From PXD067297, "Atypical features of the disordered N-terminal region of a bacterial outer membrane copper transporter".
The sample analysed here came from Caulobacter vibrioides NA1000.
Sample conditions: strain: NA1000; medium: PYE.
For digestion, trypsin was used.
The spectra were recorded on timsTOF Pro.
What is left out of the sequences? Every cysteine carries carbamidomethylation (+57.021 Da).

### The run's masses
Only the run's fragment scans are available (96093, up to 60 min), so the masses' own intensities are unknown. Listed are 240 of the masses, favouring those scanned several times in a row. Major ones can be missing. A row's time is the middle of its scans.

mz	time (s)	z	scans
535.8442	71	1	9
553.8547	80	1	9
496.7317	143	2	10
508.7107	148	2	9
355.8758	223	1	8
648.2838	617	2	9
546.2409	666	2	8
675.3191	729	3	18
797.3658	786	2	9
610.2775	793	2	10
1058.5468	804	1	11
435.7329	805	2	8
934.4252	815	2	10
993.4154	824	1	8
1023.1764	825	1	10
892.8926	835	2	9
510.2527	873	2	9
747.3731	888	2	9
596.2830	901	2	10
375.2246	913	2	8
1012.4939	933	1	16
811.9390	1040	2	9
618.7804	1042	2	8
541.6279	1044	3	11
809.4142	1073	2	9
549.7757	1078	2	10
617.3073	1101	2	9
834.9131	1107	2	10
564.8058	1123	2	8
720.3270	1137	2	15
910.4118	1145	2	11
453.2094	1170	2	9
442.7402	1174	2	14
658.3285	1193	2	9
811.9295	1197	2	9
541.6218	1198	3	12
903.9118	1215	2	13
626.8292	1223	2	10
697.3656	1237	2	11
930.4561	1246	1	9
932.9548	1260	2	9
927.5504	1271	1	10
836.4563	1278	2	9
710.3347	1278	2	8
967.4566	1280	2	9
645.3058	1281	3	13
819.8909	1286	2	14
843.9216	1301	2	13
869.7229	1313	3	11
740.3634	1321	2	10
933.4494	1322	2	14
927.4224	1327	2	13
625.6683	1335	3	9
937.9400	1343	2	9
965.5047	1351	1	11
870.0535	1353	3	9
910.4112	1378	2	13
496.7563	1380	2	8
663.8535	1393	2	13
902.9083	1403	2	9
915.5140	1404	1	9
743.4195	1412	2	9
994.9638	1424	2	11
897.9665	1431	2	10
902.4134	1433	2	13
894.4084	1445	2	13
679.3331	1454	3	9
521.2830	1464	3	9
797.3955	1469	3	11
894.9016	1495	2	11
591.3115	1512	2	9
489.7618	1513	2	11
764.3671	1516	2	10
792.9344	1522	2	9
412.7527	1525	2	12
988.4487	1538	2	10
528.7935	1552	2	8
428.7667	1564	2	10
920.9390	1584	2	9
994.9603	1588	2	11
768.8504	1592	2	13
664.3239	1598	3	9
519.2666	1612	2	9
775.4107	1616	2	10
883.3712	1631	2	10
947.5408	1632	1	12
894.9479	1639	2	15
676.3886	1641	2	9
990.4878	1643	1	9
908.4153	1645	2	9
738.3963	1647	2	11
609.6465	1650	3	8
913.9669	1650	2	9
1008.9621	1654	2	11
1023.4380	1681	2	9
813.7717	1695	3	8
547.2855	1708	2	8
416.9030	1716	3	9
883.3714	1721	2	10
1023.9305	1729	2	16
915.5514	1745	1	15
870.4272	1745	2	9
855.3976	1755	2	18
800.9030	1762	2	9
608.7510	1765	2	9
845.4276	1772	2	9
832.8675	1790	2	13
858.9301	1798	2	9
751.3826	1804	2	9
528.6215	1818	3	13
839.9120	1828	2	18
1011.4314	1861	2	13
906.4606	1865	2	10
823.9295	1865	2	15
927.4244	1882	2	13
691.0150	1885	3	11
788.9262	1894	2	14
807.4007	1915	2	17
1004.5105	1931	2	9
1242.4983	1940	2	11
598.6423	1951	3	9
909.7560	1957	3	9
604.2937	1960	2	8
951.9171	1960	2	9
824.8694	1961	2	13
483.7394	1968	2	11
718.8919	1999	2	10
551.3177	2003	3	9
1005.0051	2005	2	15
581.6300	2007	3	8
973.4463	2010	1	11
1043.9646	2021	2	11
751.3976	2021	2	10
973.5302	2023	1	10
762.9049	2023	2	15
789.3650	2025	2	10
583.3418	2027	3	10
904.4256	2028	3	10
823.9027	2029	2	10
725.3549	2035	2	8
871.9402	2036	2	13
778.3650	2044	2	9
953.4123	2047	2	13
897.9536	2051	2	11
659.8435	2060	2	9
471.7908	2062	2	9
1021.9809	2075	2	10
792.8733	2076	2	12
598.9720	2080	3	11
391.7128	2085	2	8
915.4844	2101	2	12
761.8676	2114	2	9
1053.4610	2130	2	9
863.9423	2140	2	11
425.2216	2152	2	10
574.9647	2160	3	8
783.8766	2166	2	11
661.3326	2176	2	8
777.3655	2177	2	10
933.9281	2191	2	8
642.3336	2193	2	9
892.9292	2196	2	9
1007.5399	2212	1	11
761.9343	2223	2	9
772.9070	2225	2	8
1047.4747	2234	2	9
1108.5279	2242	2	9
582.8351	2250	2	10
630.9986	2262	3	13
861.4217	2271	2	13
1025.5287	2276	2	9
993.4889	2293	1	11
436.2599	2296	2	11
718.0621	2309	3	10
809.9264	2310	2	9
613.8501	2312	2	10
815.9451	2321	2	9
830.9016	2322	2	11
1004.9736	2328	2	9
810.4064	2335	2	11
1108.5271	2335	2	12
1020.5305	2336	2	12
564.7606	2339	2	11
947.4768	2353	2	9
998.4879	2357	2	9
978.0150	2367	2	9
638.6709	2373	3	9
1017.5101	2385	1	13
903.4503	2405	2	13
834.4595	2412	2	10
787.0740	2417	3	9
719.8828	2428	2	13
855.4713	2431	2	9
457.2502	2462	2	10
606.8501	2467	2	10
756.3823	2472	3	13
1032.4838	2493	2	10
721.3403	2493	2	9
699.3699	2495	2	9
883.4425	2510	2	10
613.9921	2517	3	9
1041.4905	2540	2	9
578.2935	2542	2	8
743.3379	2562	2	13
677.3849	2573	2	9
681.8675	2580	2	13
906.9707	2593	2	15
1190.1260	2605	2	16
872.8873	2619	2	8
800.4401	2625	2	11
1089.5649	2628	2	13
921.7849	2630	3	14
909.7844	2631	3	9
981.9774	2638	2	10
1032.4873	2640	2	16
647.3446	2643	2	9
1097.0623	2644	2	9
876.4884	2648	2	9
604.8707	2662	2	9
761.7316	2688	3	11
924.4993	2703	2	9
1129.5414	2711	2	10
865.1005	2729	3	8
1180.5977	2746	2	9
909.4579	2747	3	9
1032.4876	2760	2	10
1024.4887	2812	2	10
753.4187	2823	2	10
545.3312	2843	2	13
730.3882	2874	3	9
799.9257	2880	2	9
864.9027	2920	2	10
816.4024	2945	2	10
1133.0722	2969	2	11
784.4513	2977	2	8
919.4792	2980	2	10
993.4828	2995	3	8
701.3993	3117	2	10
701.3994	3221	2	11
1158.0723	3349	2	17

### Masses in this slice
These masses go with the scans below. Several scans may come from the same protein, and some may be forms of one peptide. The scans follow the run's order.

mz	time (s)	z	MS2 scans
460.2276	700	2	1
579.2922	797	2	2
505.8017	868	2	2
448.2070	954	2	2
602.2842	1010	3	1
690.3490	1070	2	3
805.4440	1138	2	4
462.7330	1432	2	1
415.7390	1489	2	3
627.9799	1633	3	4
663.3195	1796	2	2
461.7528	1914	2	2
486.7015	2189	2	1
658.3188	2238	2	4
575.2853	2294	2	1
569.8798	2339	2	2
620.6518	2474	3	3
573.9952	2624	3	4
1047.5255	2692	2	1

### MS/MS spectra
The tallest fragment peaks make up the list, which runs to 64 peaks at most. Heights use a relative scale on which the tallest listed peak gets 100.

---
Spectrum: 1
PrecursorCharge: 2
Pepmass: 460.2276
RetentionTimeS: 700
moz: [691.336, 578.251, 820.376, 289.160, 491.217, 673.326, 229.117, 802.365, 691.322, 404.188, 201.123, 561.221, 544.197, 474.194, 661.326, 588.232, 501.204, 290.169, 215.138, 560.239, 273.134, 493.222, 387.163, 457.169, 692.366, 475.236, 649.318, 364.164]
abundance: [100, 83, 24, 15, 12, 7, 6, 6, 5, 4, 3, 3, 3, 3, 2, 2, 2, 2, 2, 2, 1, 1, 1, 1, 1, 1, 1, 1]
Peptide: VEISSDNR (confidence 0.99)
Protein: Uncharacterized protein (CCNA_01533, A0A0H3C7L3)
Peak labels: {"691.336": "y6", "578.251": "y5", "820.376": "y7", "289.160": "y2", "491.217": "y4", "673.326": "y6-H2O", "229.117": "b2", "802.365": "y7-H2O", "404.188": "y3", "201.123": "a2", "561.221": "y5-NH3", "474.194": "y4-NH3", "560.239": "y5-H2O", "387.163": "y3-NH3"}

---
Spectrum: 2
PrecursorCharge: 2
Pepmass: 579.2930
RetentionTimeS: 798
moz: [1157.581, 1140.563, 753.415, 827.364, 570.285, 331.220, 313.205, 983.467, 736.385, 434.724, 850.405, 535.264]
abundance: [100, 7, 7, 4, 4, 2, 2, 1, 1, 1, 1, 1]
Peptide: AAFDAHVDRR (confidence 0.90)
Protein: DUF2939 domain-containing protein (CCNA_00039, A0A0H3C4C3)
Peak labels: {"1157.581": "p", "753.415": "y6", "827.364": "b8", "570.285": "p-H2O^2+", "331.220": "y2", "983.467": "b9", "736.385": "y6-NH3", "434.724": "y7^2+", "535.264": "y9-NH3^2+"}

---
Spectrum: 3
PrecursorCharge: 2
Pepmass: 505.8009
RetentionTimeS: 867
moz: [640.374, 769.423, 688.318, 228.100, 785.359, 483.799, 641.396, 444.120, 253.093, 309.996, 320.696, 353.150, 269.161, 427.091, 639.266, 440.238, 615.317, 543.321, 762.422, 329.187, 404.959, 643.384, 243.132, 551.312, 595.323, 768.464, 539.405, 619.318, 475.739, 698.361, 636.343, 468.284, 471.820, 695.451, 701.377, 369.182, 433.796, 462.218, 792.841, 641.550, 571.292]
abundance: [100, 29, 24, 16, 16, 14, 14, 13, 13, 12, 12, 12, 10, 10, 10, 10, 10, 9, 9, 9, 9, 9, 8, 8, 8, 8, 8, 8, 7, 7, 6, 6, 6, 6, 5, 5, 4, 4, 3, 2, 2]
Peptide: LEKPITPGR (confidence 0.95)
Protein: Two-component receiver domain protein (CCNA_03395, A0A0H3CD58)
Peak labels: {"640.374": "y6", "320.696": "y6^2+", "543.321": "y5", "762.422": "b7-NH3", "329.187": "y3", "243.132": "b2", "768.464": "y7", "468.284": "b4"}

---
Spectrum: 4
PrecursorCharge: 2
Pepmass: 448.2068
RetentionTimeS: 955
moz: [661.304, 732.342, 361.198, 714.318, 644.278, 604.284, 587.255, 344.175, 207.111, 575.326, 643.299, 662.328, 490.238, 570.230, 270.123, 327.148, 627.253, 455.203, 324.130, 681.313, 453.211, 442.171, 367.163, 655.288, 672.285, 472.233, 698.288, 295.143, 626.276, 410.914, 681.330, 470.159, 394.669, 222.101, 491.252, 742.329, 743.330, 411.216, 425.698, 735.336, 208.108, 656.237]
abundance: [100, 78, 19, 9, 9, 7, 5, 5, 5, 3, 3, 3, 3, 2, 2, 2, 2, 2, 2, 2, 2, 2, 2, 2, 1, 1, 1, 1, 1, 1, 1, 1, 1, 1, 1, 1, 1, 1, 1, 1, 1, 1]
Peptide: YAGNEWR (confidence 0.99)
Protein: Uncharacterized protein (CCNA_01533, A0A0H3C7L3)
Peak labels: {"661.304": "y5", "732.342": "y6", "361.198": "y2", "644.278": "y5-NH3", "604.284": "y4", "587.255": "y4-NH3", "344.175": "y2-NH3", "207.111": "a2", "643.299": "y5-H2O", "490.238": "y3", "472.233": "y3-H2O"}

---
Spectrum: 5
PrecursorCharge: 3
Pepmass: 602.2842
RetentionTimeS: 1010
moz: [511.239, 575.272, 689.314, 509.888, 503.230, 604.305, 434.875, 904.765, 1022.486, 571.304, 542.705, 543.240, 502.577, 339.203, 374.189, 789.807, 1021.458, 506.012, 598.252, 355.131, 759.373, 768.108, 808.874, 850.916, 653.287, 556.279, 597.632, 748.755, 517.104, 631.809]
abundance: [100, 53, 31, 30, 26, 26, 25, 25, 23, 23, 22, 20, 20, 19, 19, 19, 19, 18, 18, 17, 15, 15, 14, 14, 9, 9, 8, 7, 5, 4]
Peptide: VAEQDGALPPDHAEAER (confidence 0.90)
Protein: DUF2336 domain-containing protein (CCNA_02720, A0A0H3CBC6)
Peak labels: {"511.239": "y9^2+", "575.272": "y5", "689.314": "y13^2+", "543.240": "b5", "339.203": "internal GALP", "1021.458": "y9", "808.874": "y15-H2O^2+", "653.287": "b7-H2O", "631.809": "y12^2+"}

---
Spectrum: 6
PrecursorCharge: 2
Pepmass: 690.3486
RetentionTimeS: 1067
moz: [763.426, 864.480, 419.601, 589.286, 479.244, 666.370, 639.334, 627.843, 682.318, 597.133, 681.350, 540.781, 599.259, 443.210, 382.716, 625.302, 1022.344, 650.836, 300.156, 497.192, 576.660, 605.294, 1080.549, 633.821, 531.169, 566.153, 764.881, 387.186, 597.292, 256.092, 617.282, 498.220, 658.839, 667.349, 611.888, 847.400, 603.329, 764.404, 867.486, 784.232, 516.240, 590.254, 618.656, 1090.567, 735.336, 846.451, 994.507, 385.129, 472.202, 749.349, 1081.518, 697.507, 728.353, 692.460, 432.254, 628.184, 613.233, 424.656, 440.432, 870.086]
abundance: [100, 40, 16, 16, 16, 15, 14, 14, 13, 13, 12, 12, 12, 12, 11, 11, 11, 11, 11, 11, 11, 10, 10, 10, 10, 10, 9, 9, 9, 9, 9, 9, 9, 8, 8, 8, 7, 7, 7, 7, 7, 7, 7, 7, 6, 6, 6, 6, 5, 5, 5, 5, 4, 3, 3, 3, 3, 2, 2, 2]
Peptide: LGESETPPHGLSR (confidence 0.99)
Protein: DUF2336 domain-containing protein (CCNA_02720, A0A0H3CBC6)
Peak labels: {"763.426": "y7", "864.480": "y8", "589.286": "a6", "666.370": "y6", "681.350": "p-H2O^2+", "540.781": "y10^2+", "599.259": "b6-H2O", "625.302": "y12-NH3^2+", "300.156": "b3", "605.294": "y11^2+", "1080.549": "y10", "633.821": "y12^2+", "387.186": "b4", "617.282": "b6", "498.220": "b5-H2O", "516.240": "b5", "846.451": "y8-H2O", "432.254": "y4"}

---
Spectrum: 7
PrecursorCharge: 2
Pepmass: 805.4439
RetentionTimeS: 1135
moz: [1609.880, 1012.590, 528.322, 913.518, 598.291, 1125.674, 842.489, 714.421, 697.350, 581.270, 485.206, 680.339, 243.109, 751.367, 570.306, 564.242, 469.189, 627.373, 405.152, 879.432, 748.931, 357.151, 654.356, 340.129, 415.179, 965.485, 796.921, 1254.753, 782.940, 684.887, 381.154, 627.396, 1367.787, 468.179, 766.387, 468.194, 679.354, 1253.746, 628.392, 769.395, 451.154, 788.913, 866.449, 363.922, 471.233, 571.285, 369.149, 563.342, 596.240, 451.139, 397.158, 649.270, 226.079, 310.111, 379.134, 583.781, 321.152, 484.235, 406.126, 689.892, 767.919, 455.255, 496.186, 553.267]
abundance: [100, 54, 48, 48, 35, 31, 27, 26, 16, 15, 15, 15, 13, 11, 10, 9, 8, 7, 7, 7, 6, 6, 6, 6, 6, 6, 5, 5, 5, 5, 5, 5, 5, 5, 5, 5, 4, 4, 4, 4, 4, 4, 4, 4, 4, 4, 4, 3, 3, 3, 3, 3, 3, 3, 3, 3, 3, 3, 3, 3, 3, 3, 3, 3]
Peptide: no peptide assigned

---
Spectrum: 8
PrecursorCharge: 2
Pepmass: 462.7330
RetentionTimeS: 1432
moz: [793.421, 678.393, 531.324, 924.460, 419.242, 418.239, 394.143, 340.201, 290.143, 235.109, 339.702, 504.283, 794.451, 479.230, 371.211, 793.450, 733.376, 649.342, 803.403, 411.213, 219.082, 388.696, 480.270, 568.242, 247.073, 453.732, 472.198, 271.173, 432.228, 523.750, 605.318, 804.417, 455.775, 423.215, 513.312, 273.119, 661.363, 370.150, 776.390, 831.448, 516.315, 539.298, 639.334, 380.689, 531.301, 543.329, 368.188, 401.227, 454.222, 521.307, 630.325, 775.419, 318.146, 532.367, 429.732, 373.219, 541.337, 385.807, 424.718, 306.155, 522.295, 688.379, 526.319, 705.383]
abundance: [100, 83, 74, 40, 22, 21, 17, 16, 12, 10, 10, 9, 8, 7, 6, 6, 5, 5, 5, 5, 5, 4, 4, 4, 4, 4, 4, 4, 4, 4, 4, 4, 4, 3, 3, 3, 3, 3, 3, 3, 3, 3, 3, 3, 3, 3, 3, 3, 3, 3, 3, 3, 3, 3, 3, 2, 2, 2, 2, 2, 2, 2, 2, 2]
Peptide: MDFLKDR (confidence 0.99)
Protein: Uncharacterized protein (CCNA_01533, A0A0H3C7L3)
Peak labels: {"793.421": "y6", "678.393": "y5", "531.324": "y4", "924.460": "p", "418.239": "y3", "394.143": "b3", "290.143": "y2", "339.702": "y5^2+", "504.283": "internal DFLK", "219.082": "a2", "388.696": "y6-NH3^2+", "247.073": "b2", "453.732": "p-H2O^2+", "513.312": "y4-H2O", "273.119": "y2-NH3", "661.363": "y5-NH3", "776.390": "y6-NH3", "454.222": "p-NH3^2+", "775.419": "y6-H2O"}

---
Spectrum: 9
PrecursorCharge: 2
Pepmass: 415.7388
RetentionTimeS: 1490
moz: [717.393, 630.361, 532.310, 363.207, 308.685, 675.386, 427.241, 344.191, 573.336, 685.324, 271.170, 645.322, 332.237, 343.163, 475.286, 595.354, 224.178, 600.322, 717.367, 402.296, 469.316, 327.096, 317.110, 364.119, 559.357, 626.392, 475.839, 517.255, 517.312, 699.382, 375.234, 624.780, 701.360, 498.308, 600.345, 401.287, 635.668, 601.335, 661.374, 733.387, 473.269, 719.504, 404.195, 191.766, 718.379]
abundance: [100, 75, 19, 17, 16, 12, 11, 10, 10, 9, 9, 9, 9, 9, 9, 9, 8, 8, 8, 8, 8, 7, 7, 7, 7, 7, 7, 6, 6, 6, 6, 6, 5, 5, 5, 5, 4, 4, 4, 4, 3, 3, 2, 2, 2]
Peptide: LSGGDLIR (confidence 0.80); something else (confidence 0.20)
Protein: Two-component receiver domain protein (CCNA_03395, A0A0H3CD58), if the peptide is right
Peak labels: {"717.393": "y7", "630.361": "y6", "573.336": "y5", "343.163": "internal GGDL", "317.110": "internal SGGD", "699.382": "y7-H2O", "498.308": "y4-H2O", "401.287": "y3"}

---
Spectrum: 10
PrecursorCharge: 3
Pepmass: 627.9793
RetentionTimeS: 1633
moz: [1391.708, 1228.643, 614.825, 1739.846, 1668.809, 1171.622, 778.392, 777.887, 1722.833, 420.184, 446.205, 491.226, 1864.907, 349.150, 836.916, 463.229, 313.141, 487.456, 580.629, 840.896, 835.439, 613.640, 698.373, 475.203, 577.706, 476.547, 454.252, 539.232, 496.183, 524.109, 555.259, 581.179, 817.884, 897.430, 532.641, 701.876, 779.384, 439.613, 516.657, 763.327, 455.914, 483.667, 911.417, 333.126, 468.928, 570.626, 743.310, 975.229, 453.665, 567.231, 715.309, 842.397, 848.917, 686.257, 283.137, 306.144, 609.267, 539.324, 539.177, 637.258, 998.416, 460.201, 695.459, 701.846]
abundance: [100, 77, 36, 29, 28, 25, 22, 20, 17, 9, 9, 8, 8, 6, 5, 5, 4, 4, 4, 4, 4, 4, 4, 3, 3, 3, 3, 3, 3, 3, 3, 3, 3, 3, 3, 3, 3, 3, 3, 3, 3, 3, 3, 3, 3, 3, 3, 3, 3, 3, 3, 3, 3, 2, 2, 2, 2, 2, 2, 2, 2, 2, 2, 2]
Peptide: AAANYYGYTPDRPIPGR (confidence 0.99)
Protein: DUF2939 domain-containing protein (CCNA_00039, A0A0H3C4C3)
Peak labels: {"1391.708": "y12", "1228.643": "y11", "614.825": "y11^2+", "1739.846": "y15", "1668.809": "y14", "1171.622": "y10", "778.392": "y13^2+ isotope", "777.887": "y13^2+", "1722.833": "y15-NH3", "420.184": "internal AANY", "491.226": "b5", "349.150": "internal ANY", "463.229": "a5", "897.430": "y16-NH3^2+", "539.324": "y5", "637.258": "b6-NH3"}

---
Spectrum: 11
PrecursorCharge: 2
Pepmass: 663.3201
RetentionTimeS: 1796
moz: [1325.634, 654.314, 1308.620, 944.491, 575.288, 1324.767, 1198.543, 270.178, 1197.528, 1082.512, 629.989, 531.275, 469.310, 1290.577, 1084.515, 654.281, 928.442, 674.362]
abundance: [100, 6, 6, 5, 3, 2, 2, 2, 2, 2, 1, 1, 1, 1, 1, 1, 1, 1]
Peptide: KDGPCLMTFTR (confidence 0.90)
Protein: DUF2939 domain-containing protein (CCNA_00039, A0A0H3C4C3)
Peak labels: {"1325.634": "p", "654.314": "p-H2O^2+", "1197.528": "y10", "1082.512": "y9", "654.281": "b6-NH3", "928.442": "y7"}

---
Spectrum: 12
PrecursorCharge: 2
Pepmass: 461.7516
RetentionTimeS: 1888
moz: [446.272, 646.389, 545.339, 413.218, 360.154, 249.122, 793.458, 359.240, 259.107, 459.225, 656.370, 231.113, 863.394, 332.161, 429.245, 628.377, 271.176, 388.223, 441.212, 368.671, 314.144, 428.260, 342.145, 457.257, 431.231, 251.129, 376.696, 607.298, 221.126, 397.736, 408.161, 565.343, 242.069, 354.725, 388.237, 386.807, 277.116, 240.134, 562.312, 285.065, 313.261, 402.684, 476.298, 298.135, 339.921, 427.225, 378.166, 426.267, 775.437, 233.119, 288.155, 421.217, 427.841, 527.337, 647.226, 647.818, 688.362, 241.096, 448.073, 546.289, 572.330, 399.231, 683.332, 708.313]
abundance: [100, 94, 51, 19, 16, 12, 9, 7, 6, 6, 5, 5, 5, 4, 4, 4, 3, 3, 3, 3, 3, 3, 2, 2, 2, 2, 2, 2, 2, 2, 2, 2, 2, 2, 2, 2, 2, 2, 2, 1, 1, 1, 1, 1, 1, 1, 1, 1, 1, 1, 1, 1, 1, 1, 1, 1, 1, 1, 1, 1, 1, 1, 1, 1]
Peptide: EFTVSALR (confidence 0.99)
Protein: CDP-diacylglycerol--glycerol-3-phosphate 3-phosphatidyltransferase (CCNA_03002, A0A0H3CAH8)
Peak labels: {"446.272": "y4", "646.389": "y6", "545.339": "y5", "360.154": "b3-H2O", "249.122": "a2", "793.458": "y7", "359.240": "y3", "259.107": "b2-H2O", "459.225": "b4-H2O", "429.245": "y4-NH3", "628.377": "y6-H2O", "271.176": "y2-NH3", "388.223": "y7-H2O^2+", "428.260": "y4-H2O", "277.116": "b2", "378.166": "b3", "775.437": "y7-H2O", "288.155": "internal TVS"}

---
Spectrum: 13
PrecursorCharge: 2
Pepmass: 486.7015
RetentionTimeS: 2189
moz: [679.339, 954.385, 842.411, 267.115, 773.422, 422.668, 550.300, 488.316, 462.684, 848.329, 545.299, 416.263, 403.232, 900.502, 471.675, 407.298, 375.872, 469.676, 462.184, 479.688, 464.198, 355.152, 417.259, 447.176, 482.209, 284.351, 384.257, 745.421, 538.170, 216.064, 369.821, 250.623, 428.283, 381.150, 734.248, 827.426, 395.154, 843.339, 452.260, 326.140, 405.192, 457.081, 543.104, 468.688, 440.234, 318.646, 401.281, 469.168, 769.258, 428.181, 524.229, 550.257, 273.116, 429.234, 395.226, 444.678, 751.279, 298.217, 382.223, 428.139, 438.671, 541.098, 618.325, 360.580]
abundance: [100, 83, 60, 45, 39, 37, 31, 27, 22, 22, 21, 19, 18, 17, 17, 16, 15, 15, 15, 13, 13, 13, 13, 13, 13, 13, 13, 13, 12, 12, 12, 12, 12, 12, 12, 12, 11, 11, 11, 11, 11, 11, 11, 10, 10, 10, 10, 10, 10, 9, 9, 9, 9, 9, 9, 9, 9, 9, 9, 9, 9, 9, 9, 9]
Peptide: unassigned

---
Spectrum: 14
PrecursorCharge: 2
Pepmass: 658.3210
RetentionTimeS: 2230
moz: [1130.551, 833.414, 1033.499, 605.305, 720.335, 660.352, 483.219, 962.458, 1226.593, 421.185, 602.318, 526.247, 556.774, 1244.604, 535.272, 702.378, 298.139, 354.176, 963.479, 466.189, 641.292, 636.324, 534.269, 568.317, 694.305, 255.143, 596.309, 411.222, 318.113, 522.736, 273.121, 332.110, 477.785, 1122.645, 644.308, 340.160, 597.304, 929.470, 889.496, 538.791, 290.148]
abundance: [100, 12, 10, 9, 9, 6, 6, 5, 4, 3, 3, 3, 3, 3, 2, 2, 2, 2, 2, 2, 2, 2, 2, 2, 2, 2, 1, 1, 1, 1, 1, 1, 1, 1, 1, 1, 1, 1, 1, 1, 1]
Peptide: ANPAELDALMDR (confidence 0.99)
Protein: Glycine cleavage system H protein (gcvH, B8H4V5)
Peak labels: {"1130.551": "y10", "833.414": "y7", "1033.499": "y9", "605.305": "y5", "720.335": "y6", "483.219": "b5", "962.458": "y8", "1226.593": "y11-H2O", "421.185": "y3", "526.247": "internal PAELD", "556.774": "y10-H2O^2+", "1244.604": "y11", "298.139": "internal PAE", "354.176": "b4", "466.189": "b5-NH3", "534.269": "y4", "694.305": "b7-NH3", "255.143": "a3", "596.309": "b6", "411.222": "internal PAEL", "273.121": "y2-NH3", "290.148": "y2"}

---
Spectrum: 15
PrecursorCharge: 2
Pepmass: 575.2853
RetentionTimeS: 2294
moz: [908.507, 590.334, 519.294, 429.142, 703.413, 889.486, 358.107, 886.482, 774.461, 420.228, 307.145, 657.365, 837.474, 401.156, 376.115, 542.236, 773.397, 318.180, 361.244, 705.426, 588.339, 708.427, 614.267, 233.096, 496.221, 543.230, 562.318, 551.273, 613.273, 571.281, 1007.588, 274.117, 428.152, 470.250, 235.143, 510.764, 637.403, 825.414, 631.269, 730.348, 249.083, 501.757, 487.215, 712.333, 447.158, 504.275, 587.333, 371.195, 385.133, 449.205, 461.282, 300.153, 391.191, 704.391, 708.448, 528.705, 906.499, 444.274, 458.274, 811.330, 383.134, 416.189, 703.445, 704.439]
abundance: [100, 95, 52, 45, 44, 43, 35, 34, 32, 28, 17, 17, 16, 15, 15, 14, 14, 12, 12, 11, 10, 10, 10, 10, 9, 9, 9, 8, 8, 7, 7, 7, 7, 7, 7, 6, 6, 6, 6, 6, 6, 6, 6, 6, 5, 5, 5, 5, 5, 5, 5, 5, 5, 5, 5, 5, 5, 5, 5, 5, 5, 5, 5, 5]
Peptide: EMDALAVICK (confidence 0.99)
Protein: DUF2336 domain-containing protein (CCNA_02720, A0A0H3CBC6)
Peak labels: {"590.334": "y5", "519.294": "y4", "429.142": "b4-H2O", "703.413": "y6", "889.486": "y8", "358.107": "b3-H2O", "774.461": "y7", "420.228": "y3", "307.145": "y2", "376.115": "b3", "542.236": "b5-H2O", "233.096": "a2", "613.273": "b6-H2O", "510.764": "y9^2+", "825.414": "b8-H2O", "631.269": "b6", "730.348": "b7", "501.757": "y9-H2O^2+", "712.333": "b7-H2O", "447.158": "b4", "371.195": "internal DALA", "300.153": "internal DAL"}

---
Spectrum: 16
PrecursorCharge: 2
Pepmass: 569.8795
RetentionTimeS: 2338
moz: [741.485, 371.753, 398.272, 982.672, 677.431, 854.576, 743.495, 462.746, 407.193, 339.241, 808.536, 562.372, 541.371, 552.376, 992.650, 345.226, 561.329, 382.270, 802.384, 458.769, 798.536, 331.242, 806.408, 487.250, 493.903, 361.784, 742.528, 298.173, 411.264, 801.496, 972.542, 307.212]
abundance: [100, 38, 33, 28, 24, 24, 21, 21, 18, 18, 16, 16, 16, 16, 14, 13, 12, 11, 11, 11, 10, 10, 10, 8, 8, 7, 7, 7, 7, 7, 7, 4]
Peptide: GVKLPVTLLAK (confidence 0.99)
Protein: CDP-diacylglycerol--glycerol-3-phosphate 3-phosphatidyltransferase (CCNA_03002, A0A0H3CAH8)
Peak labels: {"741.485": "y7", "398.272": "b4", "982.672": "y9", "677.431": "b7-H2O", "854.576": "y8", "339.241": "internal KLP", "808.536": "b8", "541.371": "y10^2+", "992.650": "b10"}

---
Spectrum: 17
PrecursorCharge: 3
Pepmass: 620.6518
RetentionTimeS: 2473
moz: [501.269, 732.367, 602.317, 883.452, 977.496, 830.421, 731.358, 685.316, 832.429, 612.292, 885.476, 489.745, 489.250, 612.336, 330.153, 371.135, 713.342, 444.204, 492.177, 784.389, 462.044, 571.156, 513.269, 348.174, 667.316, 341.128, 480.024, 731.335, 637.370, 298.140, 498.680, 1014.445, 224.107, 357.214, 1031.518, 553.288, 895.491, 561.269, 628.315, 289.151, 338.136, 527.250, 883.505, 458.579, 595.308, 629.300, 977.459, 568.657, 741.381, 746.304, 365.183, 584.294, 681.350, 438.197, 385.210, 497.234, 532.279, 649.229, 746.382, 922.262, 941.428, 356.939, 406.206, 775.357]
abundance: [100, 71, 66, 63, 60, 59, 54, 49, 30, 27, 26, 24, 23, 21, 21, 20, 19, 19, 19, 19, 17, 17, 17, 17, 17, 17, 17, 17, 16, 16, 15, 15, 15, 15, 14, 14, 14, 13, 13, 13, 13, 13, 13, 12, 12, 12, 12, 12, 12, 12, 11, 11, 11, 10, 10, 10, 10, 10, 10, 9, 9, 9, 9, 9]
Peptide: AAEQLGDVVFVETPEAGK (confidence 0.90)
Protein: Glycine cleavage system H protein (gcvH, B8H4V5)
Peak labels: {"501.269": "y5", "602.317": "y6", "883.452": "b9", "977.496": "y9", "830.421": "y8", "731.358": "y7", "685.316": "b7", "489.250": "y9^2+", "713.342": "y7-H2O", "784.389": "b8", "513.269": "b5", "298.140": "internal PEA", "385.210": "internal LGDV"}

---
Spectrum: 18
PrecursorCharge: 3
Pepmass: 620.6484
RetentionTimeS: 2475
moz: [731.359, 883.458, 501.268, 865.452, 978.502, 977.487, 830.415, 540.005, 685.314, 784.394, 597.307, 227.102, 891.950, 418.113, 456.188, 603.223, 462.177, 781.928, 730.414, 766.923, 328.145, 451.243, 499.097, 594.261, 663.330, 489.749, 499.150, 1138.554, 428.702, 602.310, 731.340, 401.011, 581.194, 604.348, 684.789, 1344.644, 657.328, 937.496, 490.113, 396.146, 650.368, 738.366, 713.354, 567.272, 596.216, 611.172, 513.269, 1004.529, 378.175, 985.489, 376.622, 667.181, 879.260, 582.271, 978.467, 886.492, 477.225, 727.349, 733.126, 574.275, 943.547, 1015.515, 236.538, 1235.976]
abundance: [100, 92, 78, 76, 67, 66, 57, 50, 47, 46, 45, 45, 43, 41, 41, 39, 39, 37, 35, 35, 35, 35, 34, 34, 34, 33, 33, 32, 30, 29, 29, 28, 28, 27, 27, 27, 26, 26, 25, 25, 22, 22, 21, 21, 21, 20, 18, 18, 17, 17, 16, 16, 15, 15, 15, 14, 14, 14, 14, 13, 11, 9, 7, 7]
Same precursor as scan 17 and at about the same time. Recurring here: scan 17's b7, b8, b9, y5, y6, y7, y8 and y9.
Peptide: AAEQLGDVVFVETPEAGK (confidence 0.90)
Protein: Glycine cleavage system H protein (gcvH, B8H4V5)
Peak labels: {"731.359": "y7", "883.458": "b9", "501.268": "y5", "865.452": "b9-H2O", "977.487": "y9", "830.415": "y8", "685.314": "b7", "784.394": "b8", "602.310": "y6", "713.354": "y7-H2O", "513.269": "b5"}

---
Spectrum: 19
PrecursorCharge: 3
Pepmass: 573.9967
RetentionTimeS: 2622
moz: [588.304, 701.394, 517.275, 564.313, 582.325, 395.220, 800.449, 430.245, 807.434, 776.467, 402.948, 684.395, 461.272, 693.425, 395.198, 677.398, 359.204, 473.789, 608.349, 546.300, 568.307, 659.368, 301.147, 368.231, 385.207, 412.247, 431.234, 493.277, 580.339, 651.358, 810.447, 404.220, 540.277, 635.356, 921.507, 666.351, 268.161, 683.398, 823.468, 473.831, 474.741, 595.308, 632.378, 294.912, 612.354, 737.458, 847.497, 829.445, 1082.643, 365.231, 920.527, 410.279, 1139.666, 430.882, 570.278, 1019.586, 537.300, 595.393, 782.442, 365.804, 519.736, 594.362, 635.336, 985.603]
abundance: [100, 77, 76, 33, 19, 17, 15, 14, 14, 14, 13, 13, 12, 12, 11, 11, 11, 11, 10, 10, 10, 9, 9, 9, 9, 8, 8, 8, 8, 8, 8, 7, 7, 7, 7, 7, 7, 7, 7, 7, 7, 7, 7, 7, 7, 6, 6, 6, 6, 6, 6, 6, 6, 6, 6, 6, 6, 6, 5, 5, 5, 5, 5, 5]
Peptide: TAAPVAAGPALVLASASPR (confidence 0.90)
Protein: dTTP/UTP pyrophosphatase (CCNA_02427, A0A0H3CAF3)
Peak labels: {"588.304": "y6", "701.394": "y7", "517.275": "y5", "564.313": "b7-H2O", "582.325": "b7", "800.449": "y8", "430.245": "y4", "807.434": "b10", "359.204": "y3", "493.277": "b6-H2O", "920.527": "b11", "1019.586": "b12", "782.442": "y8-H2O"}

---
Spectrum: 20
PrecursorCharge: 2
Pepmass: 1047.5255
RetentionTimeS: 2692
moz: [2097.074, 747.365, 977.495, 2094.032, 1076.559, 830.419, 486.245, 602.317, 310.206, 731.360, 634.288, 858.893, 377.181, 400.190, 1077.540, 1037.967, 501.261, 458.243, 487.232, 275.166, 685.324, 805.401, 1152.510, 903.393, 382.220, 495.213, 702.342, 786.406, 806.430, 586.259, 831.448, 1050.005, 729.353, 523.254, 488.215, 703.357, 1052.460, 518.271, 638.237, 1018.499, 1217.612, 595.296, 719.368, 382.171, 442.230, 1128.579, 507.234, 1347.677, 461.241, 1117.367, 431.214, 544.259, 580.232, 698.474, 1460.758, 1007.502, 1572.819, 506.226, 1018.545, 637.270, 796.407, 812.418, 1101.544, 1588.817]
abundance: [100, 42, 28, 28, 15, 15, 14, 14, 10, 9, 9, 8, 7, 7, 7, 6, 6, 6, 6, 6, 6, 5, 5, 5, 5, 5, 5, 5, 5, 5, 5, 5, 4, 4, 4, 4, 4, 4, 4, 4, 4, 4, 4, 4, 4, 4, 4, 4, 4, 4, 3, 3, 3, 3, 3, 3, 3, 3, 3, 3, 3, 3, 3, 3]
Relative to scan 17, the neutral mass is about 234.10 Da heavier. The peaks in common include scan 17's y5, y6, y7, y8 and y9. Moved by the same mass: scan 17's b5 to 747.365 (b7 here), b8 to 1018.499 (b10 here).
Peptide: AYAAEQLGDVVFVETPEAGK (confidence 0.99)
Protein: Glycine cleavage system H protein (gcvH, B8H4V5)
Peak labels: {"747.365": "b7", "977.495": "y9", "2094.032": "p", "1076.559": "y10", "830.419": "y8", "602.317": "y6", "731.360": "y7", "634.288": "b6", "377.181": "b4", "501.261": "y5", "275.166": "y3", "786.406": "y15-NH3^2+", "729.353": "b7-H2O", "488.215": "b5-H2O", "1018.499": "b10", "719.368": "a7", "442.230": "internal AEQL", "1347.677": "y13", "461.241": "internal DVVF", "1460.758": "y14", "506.226": "b5", "812.418": "y8-H2O", "1588.817": "y15"}

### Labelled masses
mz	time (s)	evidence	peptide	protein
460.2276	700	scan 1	VEISSDNR	Uncharacterized protein (A0A0H3C7L3)
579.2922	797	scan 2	AAFDAHVDRR	DUF2939 domain-containing protein (A0A0H3C4C3)
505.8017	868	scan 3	LEKPITPGR	Two-component receiver domain protein (A0A0H3CD58)
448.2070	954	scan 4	YAGNEWR	Uncharacterized protein (A0A0H3C7L3)
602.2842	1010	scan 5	VAEQDGALPPDHAEAER	DUF2336 domain-containing protein (A0A0H3CBC6)
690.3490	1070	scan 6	LGESETPPHGLSR	DUF2336 domain-containing protein (A0A0H3CBC6)
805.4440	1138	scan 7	unknown	-
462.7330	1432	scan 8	MDFLKDR	Uncharacterized protein (A0A0H3C7L3)
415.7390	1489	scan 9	LSGGDLIR (uncertain)	Two-component receiver domain protein (A0A0H3CD58), if the peptide is right
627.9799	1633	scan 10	AAANYYGYTPDRPIPGR	DUF2939 domain-containing protein (A0A0H3C4C3)
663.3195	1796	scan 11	KDGPCLMTFTR	DUF2939 domain-containing protein (A0A0H3C4C3)
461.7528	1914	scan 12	EFTVSALR	CDP-diacylglycerol--glycerol-3-phosphate 3-phosphatidyltransferase (A0A0H3CAH8)
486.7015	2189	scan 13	unknown	-
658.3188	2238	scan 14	ANPAELDALMDR	gcvH
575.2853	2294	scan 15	EMDALAVICK	DUF2336 domain-containing protein (A0A0H3CBC6)
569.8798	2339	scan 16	GVKLPVTLLAK	CDP-diacylglycerol--glycerol-3-phosphate 3-phosphatidyltransferase (A0A0H3CAH8)
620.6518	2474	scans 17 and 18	AAEQLGDVVFVETPEAGK	gcvH
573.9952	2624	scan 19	TAAPVAAGPALVLASASPR	dTTP/UTP pyrophosphatase (A0A0H3CAF3)
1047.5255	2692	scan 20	AYAAEQLGDVVFVETPEAGK	gcvH

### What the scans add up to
- Scans 1, 4 and 8: 3 peptides of Uncharacterized protein (CCNA_01533, A0A0H3C7L3). These scans cover residues 1-7, 155-161 and 204-211 of its 229 residues.
- Scans 2, 10 and 11: 3 peptides of DUF2939 domain-containing protein (CCNA_00039, A0A0H3C4C3). These scans cover residues 46-55, 106-122 and 142-152 of its 172 residues.
- Scans 5, 6 and 15: 3 peptides of DUF2336 domain-containing protein (CCNA_02720, A0A0H3CBC6). These scans cover residues 68-80, 225-241 and 292-301 of its 362 residues.
- Scans 12 and 16: 2 peptides of CDP-diacylglycerol--glycerol-3-phosphate 3-phosphatidyltransferase (CCNA_03002, A0A0H3CAH8). These scans cover residues 116-123 and 130-140 of its 205 residues.
- Scans 14, 17, 18 and 20: 3 peptides of Glycine cleavage system H protein (gcvH, B8H4V5). These scans cover residues 23-42 and 100-111 of its 121 residues.